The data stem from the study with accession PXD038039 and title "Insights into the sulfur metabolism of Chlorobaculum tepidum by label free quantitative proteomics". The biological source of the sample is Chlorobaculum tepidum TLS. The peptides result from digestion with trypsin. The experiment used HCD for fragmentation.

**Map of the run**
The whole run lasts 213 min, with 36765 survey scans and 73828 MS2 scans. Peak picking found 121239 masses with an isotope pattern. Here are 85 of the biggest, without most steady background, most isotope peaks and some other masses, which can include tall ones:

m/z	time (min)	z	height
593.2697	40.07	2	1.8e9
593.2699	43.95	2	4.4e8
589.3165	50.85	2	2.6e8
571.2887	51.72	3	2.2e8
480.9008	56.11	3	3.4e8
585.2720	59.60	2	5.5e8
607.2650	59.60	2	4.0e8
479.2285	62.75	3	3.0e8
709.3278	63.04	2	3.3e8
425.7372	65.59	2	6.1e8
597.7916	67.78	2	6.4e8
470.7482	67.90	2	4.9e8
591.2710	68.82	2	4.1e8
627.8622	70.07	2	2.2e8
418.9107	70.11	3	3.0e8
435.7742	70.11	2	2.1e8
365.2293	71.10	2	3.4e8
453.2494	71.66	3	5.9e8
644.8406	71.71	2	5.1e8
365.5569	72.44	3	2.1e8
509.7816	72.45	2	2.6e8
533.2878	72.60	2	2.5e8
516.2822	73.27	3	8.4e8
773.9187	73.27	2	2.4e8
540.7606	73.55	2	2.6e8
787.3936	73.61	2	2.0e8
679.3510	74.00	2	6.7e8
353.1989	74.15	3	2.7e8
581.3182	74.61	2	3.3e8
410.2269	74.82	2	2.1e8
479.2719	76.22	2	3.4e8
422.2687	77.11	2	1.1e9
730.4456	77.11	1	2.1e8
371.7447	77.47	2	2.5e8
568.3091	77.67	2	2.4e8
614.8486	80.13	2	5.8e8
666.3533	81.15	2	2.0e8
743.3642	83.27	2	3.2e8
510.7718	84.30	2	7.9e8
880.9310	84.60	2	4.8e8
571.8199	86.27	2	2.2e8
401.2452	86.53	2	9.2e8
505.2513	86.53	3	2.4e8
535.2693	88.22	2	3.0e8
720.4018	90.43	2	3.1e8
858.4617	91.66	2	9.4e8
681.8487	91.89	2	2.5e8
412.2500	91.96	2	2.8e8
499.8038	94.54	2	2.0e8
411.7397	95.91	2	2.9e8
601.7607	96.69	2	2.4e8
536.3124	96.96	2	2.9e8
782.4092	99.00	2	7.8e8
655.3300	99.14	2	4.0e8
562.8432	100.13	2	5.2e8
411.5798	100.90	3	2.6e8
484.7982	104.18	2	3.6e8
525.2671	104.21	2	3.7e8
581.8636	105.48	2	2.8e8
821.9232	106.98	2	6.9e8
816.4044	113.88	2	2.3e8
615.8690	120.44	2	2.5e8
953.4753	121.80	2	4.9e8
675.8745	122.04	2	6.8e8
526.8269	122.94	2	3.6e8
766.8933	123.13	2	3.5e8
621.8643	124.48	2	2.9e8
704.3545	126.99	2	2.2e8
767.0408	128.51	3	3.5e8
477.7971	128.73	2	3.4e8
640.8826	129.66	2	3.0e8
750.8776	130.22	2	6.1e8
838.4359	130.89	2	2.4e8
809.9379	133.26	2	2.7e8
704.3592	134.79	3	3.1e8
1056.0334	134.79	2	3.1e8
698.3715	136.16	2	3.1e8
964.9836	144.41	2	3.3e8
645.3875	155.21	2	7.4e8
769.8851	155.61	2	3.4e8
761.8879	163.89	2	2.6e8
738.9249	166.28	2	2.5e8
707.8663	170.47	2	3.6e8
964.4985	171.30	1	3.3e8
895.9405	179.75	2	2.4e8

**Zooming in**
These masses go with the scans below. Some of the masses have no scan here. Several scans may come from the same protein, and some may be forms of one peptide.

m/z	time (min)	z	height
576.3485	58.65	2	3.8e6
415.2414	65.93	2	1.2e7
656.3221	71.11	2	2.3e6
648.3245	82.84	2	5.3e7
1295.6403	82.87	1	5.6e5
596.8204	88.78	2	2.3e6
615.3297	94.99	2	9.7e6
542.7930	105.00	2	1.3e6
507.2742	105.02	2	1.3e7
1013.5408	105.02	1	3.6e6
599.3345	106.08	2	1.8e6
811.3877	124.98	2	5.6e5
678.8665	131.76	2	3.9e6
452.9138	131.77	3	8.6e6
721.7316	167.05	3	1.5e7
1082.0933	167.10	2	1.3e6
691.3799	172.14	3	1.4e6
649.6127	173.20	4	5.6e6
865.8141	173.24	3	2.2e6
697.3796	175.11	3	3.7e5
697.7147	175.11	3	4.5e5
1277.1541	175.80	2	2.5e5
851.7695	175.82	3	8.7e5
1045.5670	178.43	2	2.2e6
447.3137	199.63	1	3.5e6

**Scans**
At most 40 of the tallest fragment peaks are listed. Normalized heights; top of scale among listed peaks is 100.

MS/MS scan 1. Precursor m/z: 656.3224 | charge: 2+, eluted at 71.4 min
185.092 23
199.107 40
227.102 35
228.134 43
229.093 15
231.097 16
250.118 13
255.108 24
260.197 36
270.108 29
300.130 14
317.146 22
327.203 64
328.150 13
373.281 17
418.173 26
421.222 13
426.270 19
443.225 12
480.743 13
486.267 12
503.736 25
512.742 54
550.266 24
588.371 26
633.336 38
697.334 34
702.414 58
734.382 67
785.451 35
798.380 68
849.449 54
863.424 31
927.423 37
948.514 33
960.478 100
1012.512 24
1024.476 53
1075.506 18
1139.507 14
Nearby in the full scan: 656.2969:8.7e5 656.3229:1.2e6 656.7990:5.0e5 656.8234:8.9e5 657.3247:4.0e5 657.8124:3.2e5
Peptide candidates:
1. AGGNYM(+15.99)NSQLIK (prob. 99%)
Peaks accounted for:
| m/z | ion |
|---|---|
| 260.20 | y2 |
| 300.13 | b4 |
| 373.28 | y3 |
| 588.37 | y5 |
| 702.41 | y6 |
| 785.45 | y7-CH4SO |
| 849.45 | y7 |
| 948.51 | y8-CH4SO |
| 1012.51 | y8 |
Probable co-eluting peptide: ATDPETFEVM(+15.99)R (2+), giving y3 421.22, y4 550.27, y5 697.33, y6 798.38, y7 927.42, y8 1024.48, y9 1139.51

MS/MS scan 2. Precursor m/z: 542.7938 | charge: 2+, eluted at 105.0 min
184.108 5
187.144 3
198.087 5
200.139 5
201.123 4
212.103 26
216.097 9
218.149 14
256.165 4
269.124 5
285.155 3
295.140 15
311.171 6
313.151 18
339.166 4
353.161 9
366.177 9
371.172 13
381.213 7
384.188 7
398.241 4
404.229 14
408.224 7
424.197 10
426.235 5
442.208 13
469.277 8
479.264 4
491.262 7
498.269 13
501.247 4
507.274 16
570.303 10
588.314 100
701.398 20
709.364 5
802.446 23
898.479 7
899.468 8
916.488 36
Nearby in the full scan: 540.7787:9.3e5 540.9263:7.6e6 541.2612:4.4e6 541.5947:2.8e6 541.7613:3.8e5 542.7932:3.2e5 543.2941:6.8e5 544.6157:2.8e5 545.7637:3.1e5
Peptide candidates:
1. APNTLPSWAK (prob. 99%)
Peaks accounted for:
| m/z | ion |
|---|---|
| 184.11 | PN-CO internal |
| 198.09 | NT-H2O internal |
| 200.14 | y2-H2O |
| 201.12 | y2-NH3 |
| 212.10 | PN internal |
| 216.10 | NT internal |
| 218.15 | y2 |
| 295.14 | PNT-H2O internal |
| 313.15 | PNT internal |
| 353.16 | PSW-H2O internal |
| 366.18 | b4-H2O |
| 371.17 | PSW internal |
| 384.19 | b4 |
| 404.23 | y3 |
| 426.24 | PNTL internal |
| 442.21 | PSWA internal |
| 479.26 | b5-H2O |
| 491.26 | y4 |
| 498.27 | y9-H2O 2+ |
| 507.27 | y9 2+ |
| 570.30 | y5-H2O |
| 588.31 | y5 |
| 701.40 | y6 |
| 802.45 | y7 |
| 898.48 | y8-H2O |
| 899.47 | y8-NH3 |
| 916.49 | y8 |

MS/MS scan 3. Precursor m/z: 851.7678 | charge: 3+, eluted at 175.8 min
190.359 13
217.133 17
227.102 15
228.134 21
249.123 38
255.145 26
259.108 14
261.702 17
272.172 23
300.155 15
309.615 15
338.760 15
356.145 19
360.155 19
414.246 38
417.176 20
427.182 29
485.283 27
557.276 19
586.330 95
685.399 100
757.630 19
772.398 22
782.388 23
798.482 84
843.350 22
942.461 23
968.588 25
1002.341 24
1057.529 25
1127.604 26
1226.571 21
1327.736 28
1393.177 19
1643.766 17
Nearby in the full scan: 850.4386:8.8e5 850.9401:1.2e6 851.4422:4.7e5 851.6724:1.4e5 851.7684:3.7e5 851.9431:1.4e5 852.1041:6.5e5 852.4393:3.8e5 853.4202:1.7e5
Peptide candidates:
1. LGDGTLGWPEEAPFDGIIVTAAAPR (prob. 90%)
Peaks accounted for:
| m/z | ion |
|---|---|
| 227.10 | PE internal |
| 255.15 | y2-NH3 |
| 272.17 | y2 |
| 356.15 | PEE internal |
| 360.16 | PFD internal |
| 414.25 | y4 |
| 417.18 | PFDG internal |
| 427.18 | PEEA internal |
| 485.28 | y5 |
| 586.33 | y6 |
| 685.40 | y7 |
| 782.39 | b8-H2O |
| 798.48 | y8 |
| 968.59 | y10 |
| 1226.57 | b12 |
| 1327.74 | y13 |

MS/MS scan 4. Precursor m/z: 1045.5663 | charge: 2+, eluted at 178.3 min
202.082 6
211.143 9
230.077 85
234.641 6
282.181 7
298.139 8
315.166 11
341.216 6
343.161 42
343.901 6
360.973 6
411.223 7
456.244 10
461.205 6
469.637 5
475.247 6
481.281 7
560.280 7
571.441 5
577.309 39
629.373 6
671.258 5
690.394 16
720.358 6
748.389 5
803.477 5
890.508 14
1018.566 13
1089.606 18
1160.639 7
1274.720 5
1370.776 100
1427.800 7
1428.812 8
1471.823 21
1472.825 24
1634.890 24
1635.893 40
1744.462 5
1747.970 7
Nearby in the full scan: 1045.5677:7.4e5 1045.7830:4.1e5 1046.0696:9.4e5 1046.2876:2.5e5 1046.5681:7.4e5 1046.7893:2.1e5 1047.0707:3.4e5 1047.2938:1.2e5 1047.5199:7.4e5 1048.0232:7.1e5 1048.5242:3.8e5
Peptide candidates:
1. N(+0.98)NIIYTPLAAQSILPGFTR (prob. 55%)
2. NN(+0.98)IIYTPLAAQSILPGFTR (prob. 45%)
Same sequence; the site is what is uncertain.
Fragments explained for the leading candidate:
| m/z | ion |
|---|---|
| 202.08 | a2 |
| 211.14 | PL internal |
| 230.08 | b2 |
| 282.18 | PLA internal |
| 315.17 | a3 |
| 341.22 | NII internal |
| 343.16 | b3 |
| 456.24 | b4 |
| 560.28 | y5-NH3 |
| 577.31 | y5 |
| 690.39 | y6 |
| 720.36 | b6 |
| 803.48 | y7 |
| 890.51 | y8 |
| 1018.57 | y9 |
| 1089.61 | y10 |
| 1160.64 | y11 |
| 1370.78 | y13 |
| 1471.82 | y14 |
| 1472.83 | y14 iso1 |
| 1634.89 | y15 |
| 1635.89 | y15 iso1 |
| 1747.97 | y16 |

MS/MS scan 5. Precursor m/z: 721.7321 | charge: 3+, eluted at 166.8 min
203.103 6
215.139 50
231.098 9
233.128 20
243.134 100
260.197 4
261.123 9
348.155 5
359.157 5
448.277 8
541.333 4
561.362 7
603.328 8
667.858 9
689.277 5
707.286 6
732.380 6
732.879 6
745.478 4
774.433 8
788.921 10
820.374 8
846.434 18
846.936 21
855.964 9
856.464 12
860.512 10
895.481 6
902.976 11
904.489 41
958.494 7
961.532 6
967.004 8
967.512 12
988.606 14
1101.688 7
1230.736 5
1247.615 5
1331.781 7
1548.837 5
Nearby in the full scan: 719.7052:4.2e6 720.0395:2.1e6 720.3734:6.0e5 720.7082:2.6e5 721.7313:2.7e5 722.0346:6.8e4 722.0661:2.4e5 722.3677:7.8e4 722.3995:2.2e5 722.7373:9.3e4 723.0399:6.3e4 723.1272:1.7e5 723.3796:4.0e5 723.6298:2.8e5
Peptide candidates:
1. IEIPYSETEIKDAIISTIK (prob. 99%)
Peaks accounted for:
| m/z | ion |
|---|---|
| 203.10 | ET-CO internal |
| 215.14 | a2 |
| 231.10 | ET internal |
| 233.13 | PY-CO internal |
| 243.13 | b2 |
| 260.20 | y2 |
| 261.12 | PY internal |
| 348.16 | PYS internal |
| 448.28 | y4 |
| 561.36 | y5 |
| 603.33 | y16 3+ |
| 707.29 | PYSETE internal |
| 745.48 | y7 |
| 774.43 | y14 2+ |
| 855.96 | y15 2+ |
| 856.46 | y15 2+ iso1 |
| 860.51 | y8 |
| 895.48 | y16-H2O 2+ |
| 904.49 | y16 2+ |
| 988.61 | y9 |
| 1101.69 | y10 |
| 1230.74 | y11 |
| 1331.78 | y12 |

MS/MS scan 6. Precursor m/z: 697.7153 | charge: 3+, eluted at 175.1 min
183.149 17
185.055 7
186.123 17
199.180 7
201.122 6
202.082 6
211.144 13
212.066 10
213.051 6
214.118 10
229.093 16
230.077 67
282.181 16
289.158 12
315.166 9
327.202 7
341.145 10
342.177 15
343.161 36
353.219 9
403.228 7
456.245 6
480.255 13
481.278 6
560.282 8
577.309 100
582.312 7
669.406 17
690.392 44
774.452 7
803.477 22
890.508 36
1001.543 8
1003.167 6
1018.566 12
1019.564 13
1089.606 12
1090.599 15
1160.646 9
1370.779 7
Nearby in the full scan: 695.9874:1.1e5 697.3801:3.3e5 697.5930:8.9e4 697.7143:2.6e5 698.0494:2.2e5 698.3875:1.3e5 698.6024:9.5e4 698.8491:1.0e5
Peptide candidates:
1. N(+0.98)NIIYTPLAAQSILPGFTR selected as M+1 (prob. 55%)
2. NN(+0.98)IIYTPLAAQSILPGFTR selected as M+1 (prob. 35%)
Fragments explained for the leading candidate:
| m/z | ion |
|---|---|
| 183.15 | PL-CO internal |
| 201.12 | SI internal |
| 202.08 | a2 |
| 211.14 | PL internal |
| 212.07 | b2-H2O |
| 213.05 | b2-NH3 |
| 230.08 | b2 |
| 282.18 | PLA internal |
| 289.16 | y5 2+ |
| 315.17 | a3 |
| 343.16 | b3 |
| 353.22 | PLAA internal |
| 456.25 | b4 |
| 480.26 | y4 |
| 481.28 | PLAAQ internal |
| 560.28 | y5-NH3 |
| 577.31 | y5 |
| 690.39 | y6 |
| 803.48 | y7 |
| 890.51 | y8 |
| 1018.57 | y9 |
| 1019.56 | y9 iso1 |
| 1089.61 | y10 |
| 1160.65 | y11 |
| 1370.78 | y13 |

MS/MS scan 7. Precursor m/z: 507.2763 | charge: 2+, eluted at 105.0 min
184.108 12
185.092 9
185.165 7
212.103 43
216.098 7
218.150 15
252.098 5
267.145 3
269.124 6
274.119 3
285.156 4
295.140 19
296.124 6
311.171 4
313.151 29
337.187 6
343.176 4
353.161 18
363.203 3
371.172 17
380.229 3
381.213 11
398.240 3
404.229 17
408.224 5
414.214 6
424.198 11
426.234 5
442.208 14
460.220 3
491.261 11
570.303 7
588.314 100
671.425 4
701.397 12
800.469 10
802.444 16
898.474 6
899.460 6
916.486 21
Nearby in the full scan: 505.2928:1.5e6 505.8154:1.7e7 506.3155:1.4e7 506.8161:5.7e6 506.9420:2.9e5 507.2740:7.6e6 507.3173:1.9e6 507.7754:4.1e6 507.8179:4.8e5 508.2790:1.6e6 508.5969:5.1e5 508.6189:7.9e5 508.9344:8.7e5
Against scan 2, the neutral mass is about 71.04 Da lighter. The two peak together, so the shorter may have broken off the longer in the ion source. The peaks in common include that scan's y2, y3, y4, y5, y6, y7 and y8. Shifted by that mass: scan 2's b4 to 313.15 (b3 here).
Peptide candidates:
1. PNTLPSWAK (prob. 99%)
Peaks accounted for:
| m/z | ion |
|---|---|
| 184.11 | a2 |
| 185.09 | PS internal |
| 212.10 | b2 |
| 216.10 | NT internal |
| 218.15 | y2 |
| 274.12 | SW internal |
| 285.16 | a3 |
| 295.14 | b3-H2O |
| 296.12 | b3-NH3 |
| 313.15 | b3 |
| 353.16 | PSW-H2O internal |
| 371.17 | PSW internal |
| 398.24 | a4 |
| 404.23 | y3 |
| 408.22 | b4-H2O |
| 426.23 | b4 |
| 442.21 | PSWA internal |
| 491.26 | y4 |
| 570.30 | y5-H2O |
| 588.31 | y5 |
| 701.40 | y6 |
| 802.44 | y7 |
| 898.47 | y8-H2O |
| 899.46 | y8-NH3 |
| 916.49 | y8 |

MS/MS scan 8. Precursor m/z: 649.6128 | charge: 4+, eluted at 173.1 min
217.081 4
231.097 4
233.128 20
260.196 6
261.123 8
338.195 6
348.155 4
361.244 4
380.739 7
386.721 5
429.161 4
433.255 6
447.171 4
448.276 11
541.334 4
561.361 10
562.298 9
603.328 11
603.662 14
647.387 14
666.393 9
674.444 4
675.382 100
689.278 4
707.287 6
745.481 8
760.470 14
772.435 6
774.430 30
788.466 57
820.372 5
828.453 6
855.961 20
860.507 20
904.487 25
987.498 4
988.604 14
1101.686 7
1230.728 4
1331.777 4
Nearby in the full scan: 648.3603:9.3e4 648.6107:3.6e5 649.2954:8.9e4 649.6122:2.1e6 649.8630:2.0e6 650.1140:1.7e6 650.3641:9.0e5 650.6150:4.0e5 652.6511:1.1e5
Against scan 5, the neutral mass is about 432.25 Da heavier. Recurring here: scan 5's y9, y10, y11, y12, y14 2+, y15 2+, y16 2+ and y16 3+. Moved by the same mass: that scan's b2 to 675.38 (b5 here).
Peptide candidates:
1. IYRIEIPYSETEIKDAIISTIK (prob. 99%)
Peaks accounted for:
| m/z | ion |
|---|---|
| 217.08 | SE internal |
| 231.10 | ET internal |
| 233.13 | PY-CO internal |
| 260.20 | y2 |
| 261.12 | PY internal |
| 338.20 | b5 2+ |
| 348.16 | PYS internal |
| 361.24 | y3 |
| 433.26 | b3 |
| 447.17 | SETE internal |
| 448.28 | y4 |
| 561.36 | y5 |
| 562.30 | YRIE internal |
| 603.33 | y16 3+ |
| 603.66 | y16 3+ iso1 |
| 647.39 | a5 |
| 666.39 | y12 2+ |
| 674.44 | y6 |
| 675.38 | b5 |
| 707.29 | PYSETE internal |
| 745.48 | y7 |
| 760.47 | a6 |
| 774.43 | y14 2+ |
| 788.47 | b6 |
| 855.96 | y15 2+ |
| 860.51 | y8 |
| 904.49 | y16 2+ |
| 988.60 | y9 |
| 1101.69 | y10 |
| 1230.73 | y11 |
| 1331.78 | y12 |

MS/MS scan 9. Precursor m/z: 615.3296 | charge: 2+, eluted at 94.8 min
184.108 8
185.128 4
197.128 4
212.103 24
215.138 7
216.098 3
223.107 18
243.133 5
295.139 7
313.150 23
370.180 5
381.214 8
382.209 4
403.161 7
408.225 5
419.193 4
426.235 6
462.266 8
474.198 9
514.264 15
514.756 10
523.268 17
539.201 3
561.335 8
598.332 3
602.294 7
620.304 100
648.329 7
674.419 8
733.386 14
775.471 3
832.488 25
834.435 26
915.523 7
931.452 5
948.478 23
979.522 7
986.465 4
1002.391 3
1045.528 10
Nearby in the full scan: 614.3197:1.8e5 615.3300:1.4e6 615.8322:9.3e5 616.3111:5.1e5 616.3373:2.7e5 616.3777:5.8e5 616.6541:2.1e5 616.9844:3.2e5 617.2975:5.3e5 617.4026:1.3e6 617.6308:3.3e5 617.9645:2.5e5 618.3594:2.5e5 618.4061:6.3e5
Peptide candidates:
1. LAPNTLPSW(+31.99)AK (prob. 85%)
2. something else (prob. 15%)
Peaks accounted for:
| m/z | ion |
|---|---|
| 184.11 | PN-CO internal |
| 185.13 | b2 |
| 197.13 | TL-H2O internal |
| 212.10 | PN internal |
| 215.14 | TL internal |
| 216.10 | NT internal |
| 295.14 | PNT-H2O internal |
| 313.15 | PNT internal |
| 403.16 | PSW(+31.99) internal |
| 419.19 | y3-NH3 |
| 426.24 | PNTL internal |
| 474.20 | PSW(+31.99)A internal |
| 514.26 | y9-H2O 2+ |
| 514.76 | y9-NH3 2+ |
| 523.27 | y9 2+ |
| 602.29 | y5-H2O |
| 620.30 | y5 |
| 733.39 | y6 |
| 834.44 | y7 |
| 931.45 | y8-NH3 |
| 948.48 | y8 |
| 1045.53 | y9 |

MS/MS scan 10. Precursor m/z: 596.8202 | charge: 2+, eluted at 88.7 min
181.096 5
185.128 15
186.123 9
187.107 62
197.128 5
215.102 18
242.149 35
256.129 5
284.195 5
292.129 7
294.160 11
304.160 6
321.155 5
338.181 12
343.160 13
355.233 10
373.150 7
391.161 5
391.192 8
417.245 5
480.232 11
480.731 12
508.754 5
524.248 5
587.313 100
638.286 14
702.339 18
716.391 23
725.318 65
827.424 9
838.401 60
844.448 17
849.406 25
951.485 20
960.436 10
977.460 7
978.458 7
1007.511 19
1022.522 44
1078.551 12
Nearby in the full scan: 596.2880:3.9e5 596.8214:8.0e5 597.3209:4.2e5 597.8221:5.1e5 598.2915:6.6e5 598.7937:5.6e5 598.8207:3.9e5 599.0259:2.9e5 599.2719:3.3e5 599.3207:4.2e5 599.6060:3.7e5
Peptide candidates:
1. AVALLSNGEYR (prob. 99%)
Peaks accounted for:
| m/z | ion |
|---|---|
| 242.15 | b3 |
| 284.20 | VAL internal |
| 321.16 | y2-NH3 |
| 338.18 | y2 |
| 355.23 | b4 |
| 524.25 | y4 |
| 638.29 | y5 |
| 725.32 | y6 |
| 838.40 | y7 |
| 951.49 | y8 |
| 1022.52 | y9 |
Probable co-eluting peptide: DVQFDPVTDR (2+), giving b2 215.10, b3 343.16, y3 391.19, y5 587.31, y6 702.34, y7 849.41, y8 977.46

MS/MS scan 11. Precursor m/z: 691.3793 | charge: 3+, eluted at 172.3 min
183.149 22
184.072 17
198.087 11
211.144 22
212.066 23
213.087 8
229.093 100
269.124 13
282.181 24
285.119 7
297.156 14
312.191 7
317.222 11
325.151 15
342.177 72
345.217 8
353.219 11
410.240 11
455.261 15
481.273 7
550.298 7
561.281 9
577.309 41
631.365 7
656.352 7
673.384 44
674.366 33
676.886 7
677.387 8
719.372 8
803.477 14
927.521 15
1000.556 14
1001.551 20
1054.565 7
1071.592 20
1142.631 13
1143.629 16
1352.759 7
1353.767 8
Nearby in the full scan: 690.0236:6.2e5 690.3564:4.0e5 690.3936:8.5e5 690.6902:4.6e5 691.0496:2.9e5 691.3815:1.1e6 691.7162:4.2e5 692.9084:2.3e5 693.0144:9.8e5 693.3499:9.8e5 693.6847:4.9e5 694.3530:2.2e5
Peptide candidates:
1. NNIIYTPLAAQ(-17.03)SILPGFTR (prob. 70%)
2. something else (prob. 30%)
Peaks accounted for:
| m/z | ion |
|---|---|
| 183.15 | PL-CO internal |
| 211.14 | PL internal |
| 212.07 | b2-NH3 |
| 229.09 | b2 |
| 282.18 | PLA internal |
| 312.19 | TPL internal |
| 325.15 | b3-NH3 |
| 342.18 | b3 |
| 353.22 | PLAA internal |
| 455.26 | b4 |
| 577.31 | y5 |
| 677.39 | y13 2+ |
| 719.37 | b6 |
| 803.48 | y7 |
| 1000.56 | b9 |
| 1001.55 | y9 |
| 1054.57 | b10-NH3 |
| 1071.59 | b10 |
| 1143.63 | y11 |
| 1353.77 | y13 |

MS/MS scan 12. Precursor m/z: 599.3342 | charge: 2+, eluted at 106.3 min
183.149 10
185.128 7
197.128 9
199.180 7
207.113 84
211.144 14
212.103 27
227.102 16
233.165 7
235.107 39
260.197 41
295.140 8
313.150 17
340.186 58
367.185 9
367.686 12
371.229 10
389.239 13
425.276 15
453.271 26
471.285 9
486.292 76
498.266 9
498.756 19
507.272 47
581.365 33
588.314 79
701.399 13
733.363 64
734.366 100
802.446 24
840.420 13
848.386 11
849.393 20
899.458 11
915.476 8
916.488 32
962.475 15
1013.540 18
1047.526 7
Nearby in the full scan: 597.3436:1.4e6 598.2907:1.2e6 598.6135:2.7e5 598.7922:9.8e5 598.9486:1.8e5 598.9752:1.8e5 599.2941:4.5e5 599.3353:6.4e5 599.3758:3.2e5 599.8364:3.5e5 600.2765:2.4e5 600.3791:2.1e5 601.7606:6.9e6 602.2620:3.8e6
Against scan 9, the neutral mass is about 31.99 Da lighter. The peaks in common include that scan's b2. Shifted by that mass: scan 9's y5 to 588.31, y6 to 701.40, y7 to 802.45, y8 to 916.49, y9 to 1013.54.
Peptide candidates:
1. LAPNTLPSWAK (prob. 99%)
Peaks accounted for:
| m/z | ion |
|---|---|
| 185.13 | b2 |
| 295.14 | PNT-H2O internal |
| 313.15 | PNT internal |
| 498.27 | y9-H2O 2+ |
| 498.76 | y9-NH3 2+ |
| 507.27 | y9 2+ |
| 588.31 | y5 |
| 701.40 | y6 |
| 802.45 | y7 |
| 899.46 | y8-NH3 |
| 916.49 | y8 |
| 1013.54 | y9 |

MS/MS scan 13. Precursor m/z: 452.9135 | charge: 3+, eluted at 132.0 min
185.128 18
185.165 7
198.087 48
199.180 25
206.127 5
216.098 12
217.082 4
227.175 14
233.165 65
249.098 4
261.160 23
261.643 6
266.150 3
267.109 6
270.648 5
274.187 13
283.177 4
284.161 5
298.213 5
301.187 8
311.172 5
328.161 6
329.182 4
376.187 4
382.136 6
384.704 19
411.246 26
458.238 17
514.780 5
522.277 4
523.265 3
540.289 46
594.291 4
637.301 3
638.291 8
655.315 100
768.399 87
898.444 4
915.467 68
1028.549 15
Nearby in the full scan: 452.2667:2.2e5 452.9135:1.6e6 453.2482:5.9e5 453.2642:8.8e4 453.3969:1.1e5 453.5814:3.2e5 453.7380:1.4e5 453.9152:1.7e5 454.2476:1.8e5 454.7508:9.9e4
Peptide candidates:
1. GSALLFLDEHVR (prob. 99%)
Peaks accounted for:
| m/z | ion |
|---|---|
| 185.13 | AL internal |
| 198.09 | b3-H2O |
| 199.18 | LL-CO internal |
| 206.13 | y3 2+ |
| 216.10 | b3 |
| 227.18 | LL internal |
| 233.17 | LF-CO internal |
| 249.10 | EH-H2O internal |
| 261.16 | LF internal |
| 261.64 | y4-H2O 2+ |
| 267.11 | EH internal |
| 270.65 | y4 2+ |
| 274.19 | y2 |
| 298.21 | ALL internal |
| 301.19 | a4 |
| 311.17 | b4-H2O |
| 328.16 | y5 2+ |
| 329.18 | b4 |
| 376.19 | y6-NH3 2+ |
| 382.14 | DEH internal |
| 384.70 | y6 2+ |
| 411.25 | y3 |
| 458.24 | y7 2+ |
| 514.78 | y8 2+ |
| 522.28 | y4-H2O |
| 523.27 | y4-NH3 |
| 540.29 | y4 |
| 637.30 | y5-H2O |
| 638.29 | y5-NH3 |
| 655.32 | y5 |
| 768.40 | y6 |
| 898.44 | y7-NH3 |
| 915.47 | y7 |
| 1028.55 | y8 |

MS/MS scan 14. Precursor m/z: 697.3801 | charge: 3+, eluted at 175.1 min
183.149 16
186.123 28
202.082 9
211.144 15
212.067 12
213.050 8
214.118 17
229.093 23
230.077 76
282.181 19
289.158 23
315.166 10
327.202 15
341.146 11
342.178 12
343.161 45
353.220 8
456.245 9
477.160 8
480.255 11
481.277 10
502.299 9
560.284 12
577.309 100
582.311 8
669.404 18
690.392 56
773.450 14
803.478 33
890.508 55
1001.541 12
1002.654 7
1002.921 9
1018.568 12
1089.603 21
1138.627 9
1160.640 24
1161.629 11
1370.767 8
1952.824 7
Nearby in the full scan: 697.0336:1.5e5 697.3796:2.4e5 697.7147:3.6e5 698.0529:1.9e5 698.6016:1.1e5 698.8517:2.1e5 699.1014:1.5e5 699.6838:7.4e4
Peptide candidates:
1. N(+0.98)NIIYTPLAAQSILPGFTR (prob. 60%)
2. NN(+0.98)IIYTPLAAQSILPGFTR (prob. 35%)
Same sequence; the site is what is uncertain.
Fragments explained for the leading candidate:
| m/z | ion |
|---|---|
| 183.15 | PL-CO internal |
| 202.08 | a2 |
| 211.14 | PL internal |
| 212.07 | b2-H2O |
| 213.05 | b2-NH3 |
| 230.08 | b2 |
| 282.18 | PLA internal |
| 289.16 | y5 2+ |
| 315.17 | a3 |
| 343.16 | b3 |
| 353.22 | PLAA internal |
| 456.25 | b4 |
| 480.26 | y4 |
| 481.28 | PLAAQ internal |
| 560.28 | y5-NH3 |
| 577.31 | y5 |
| 690.39 | y6 |
| 803.48 | y7 |
| 890.51 | y8 |
| 1018.57 | y9 |
| 1089.60 | y10 |
| 1160.64 | y11 |
| 1370.77 | y13 |

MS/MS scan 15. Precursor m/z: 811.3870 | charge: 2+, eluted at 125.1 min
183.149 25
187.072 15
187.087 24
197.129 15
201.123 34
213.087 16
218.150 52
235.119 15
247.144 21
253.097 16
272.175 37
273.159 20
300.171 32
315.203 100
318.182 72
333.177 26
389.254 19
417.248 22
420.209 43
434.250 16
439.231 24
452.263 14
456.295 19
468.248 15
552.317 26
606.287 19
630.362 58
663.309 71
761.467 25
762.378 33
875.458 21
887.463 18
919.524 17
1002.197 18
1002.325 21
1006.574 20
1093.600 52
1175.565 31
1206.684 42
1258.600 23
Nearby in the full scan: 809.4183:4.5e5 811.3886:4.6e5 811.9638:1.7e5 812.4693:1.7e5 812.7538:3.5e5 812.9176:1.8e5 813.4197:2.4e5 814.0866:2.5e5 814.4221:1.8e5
Peptide candidates:
1. IWM(+15.99)NGELVGWSDAK (prob. 99%)
Peaks accounted for:
| m/z | ion |
|---|---|
| 201.12 | y2-NH3 |
| 218.15 | y2 |
| 272.18 | a2 |
| 300.17 | b2 |
| 333.18 | y3 |
| 420.21 | y4 |
| 606.29 | y5 |
| 663.31 | y6 |
| 762.38 | y7 |
| 875.46 | y8 |
| 1175.57 | y11 |
| 1258.60 | y12-CH4SO |

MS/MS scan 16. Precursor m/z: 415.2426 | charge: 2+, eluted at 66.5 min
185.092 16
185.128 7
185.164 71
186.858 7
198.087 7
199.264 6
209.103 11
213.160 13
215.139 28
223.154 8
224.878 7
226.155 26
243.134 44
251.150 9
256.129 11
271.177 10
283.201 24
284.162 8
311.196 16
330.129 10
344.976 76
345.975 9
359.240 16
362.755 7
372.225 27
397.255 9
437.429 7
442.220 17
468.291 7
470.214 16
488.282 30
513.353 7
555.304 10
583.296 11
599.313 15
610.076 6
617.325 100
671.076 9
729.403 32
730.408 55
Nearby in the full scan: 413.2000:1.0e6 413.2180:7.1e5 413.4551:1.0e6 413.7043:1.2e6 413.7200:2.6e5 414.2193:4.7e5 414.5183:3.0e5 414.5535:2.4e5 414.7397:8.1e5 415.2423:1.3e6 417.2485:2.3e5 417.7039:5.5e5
Peptide candidates:
1. VLEEALR (prob. 95%)
Peaks accounted for:
| m/z | ion |
|---|---|
| 185.16 | a2 |
| 213.16 | b2 |
| 271.18 | y2-NH3 |
| 330.13 | EEA internal |
| 359.24 | y3 |
| 488.28 | y4 |
| 599.31 | y5-H2O |
| 617.33 | y5 |
| 730.41 | y6 |

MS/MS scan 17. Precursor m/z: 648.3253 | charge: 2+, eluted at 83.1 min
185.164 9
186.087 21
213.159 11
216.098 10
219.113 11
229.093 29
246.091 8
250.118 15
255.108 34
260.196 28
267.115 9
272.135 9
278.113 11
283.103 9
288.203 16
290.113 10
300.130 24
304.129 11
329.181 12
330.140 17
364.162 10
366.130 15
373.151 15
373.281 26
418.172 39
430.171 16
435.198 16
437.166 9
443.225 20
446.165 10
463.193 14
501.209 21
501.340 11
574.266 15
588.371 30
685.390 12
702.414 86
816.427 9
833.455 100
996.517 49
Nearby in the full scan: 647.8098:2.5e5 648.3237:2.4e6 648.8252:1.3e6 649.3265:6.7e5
Compared with scan 1, the neutral mass is about 15.99 Da lighter. The peaks in common include scan 1's b4, y2, y3, y5 and y6. Shifted by that mass: scan 1's y7 to 833.46, y8 to 996.52.
Peptide candidates:
1. AGGNYMNSQLIK (prob. 99%)
Peaks accounted for:
| m/z | ion |
|---|---|
| 186.09 | b3 |
| 216.10 | SQ internal |
| 229.09 | GGN internal |
| 246.09 | MN internal |
| 250.12 | NY-CO internal |
| 260.20 | y2 |
| 272.14 | a4 |
| 278.11 | NY internal |
| 283.10 | b4-NH3 |
| 300.13 | b4 |
| 329.18 | SQL internal |
| 330.14 | NSQ internal |
| 373.28 | y3 |
| 435.20 | a5 |
| 443.23 | NSQL internal |
| 446.17 | b5-NH3 |
| 463.19 | b5 |
| 501.34 | y4 |
| 588.37 | y5 |
| 685.39 | y6-NH3 |
| 702.41 | y6 |
| 816.43 | y7-NH3 |
| 833.46 | y7 |
| 996.52 | y8 |

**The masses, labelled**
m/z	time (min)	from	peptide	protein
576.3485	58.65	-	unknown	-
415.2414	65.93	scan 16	VLEEALR	TPR domain protein (Q8KEC5)
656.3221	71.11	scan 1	AGGNYM(+15.99)NSQLIK	ilvE
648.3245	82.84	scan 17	AGGNYMNSQLIK	ilvE
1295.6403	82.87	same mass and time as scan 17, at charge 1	AGGNYMNSQLIK	ilvE
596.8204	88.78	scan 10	AVALLSNGEYR	TPR domain protein (Q8KEC5)
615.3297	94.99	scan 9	LAPNTLPSW(+31.99)AK	ilvE
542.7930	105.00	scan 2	APNTLPSWAK	ilvE
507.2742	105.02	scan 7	PNTLPSWAK	ilvE
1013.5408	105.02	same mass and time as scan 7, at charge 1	PNTLPSWAK	ilvE
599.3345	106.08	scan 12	LAPNTLPSWAK	ilvE
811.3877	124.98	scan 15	IWM(+15.99)NGELVGWSDAK	ilvE
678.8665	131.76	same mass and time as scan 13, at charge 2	GSALLFLDEHVR	ilvE
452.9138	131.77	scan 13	GSALLFLDEHVR	ilvE
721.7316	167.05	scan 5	IEIPYSETEIKDAIISTIK	ilvE
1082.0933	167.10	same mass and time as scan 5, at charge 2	IEIPYSETEIKDAIISTIK	ilvE
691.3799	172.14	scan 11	NNIIYTPLAAQ(-17.03)SILPGFTR (uncertain)	ilvE, if the peptide is right
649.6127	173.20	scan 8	IYRIEIPYSETEIKDAIISTIK	ilvE
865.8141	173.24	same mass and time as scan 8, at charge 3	IYRIEIPYSETEIKDAIISTIK	ilvE
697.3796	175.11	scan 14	N(+0.98)NIIYTPLAAQSILPGFTR (site uncertain)	ilvE
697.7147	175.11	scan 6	N(+0.98)NIIYTPLAAQSILPGFTR selected as M+1 (uncertain)	ilvE
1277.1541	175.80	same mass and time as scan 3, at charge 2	LGDGTLGWPEEAPFDGIIVTAAAPR	pcm
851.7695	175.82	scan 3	LGDGTLGWPEEAPFDGIIVTAAAPR	pcm
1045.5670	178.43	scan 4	N(+0.98)NIIYTPLAAQSILPGFTR (site uncertain)	ilvE
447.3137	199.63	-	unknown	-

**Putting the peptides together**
- Scans 1, 2, 4, 5, 6, 7, 8, 9, 12, 13, 14, 15 and 17: 9 peptides of Branched-chain-amino-acid aminotransferase (ilvE, Q8KC21). These scans cover residues 7-20, 46-57, 65-86, 147-169 and 202-220 of its 303 residues. Scan 11 may belong here too.
- Scans 10 and 16: 2 peptides of TPR domain protein (CT0764, Q8KEC5). These scans cover residues 65-75 and 114-120 of its 202 residues.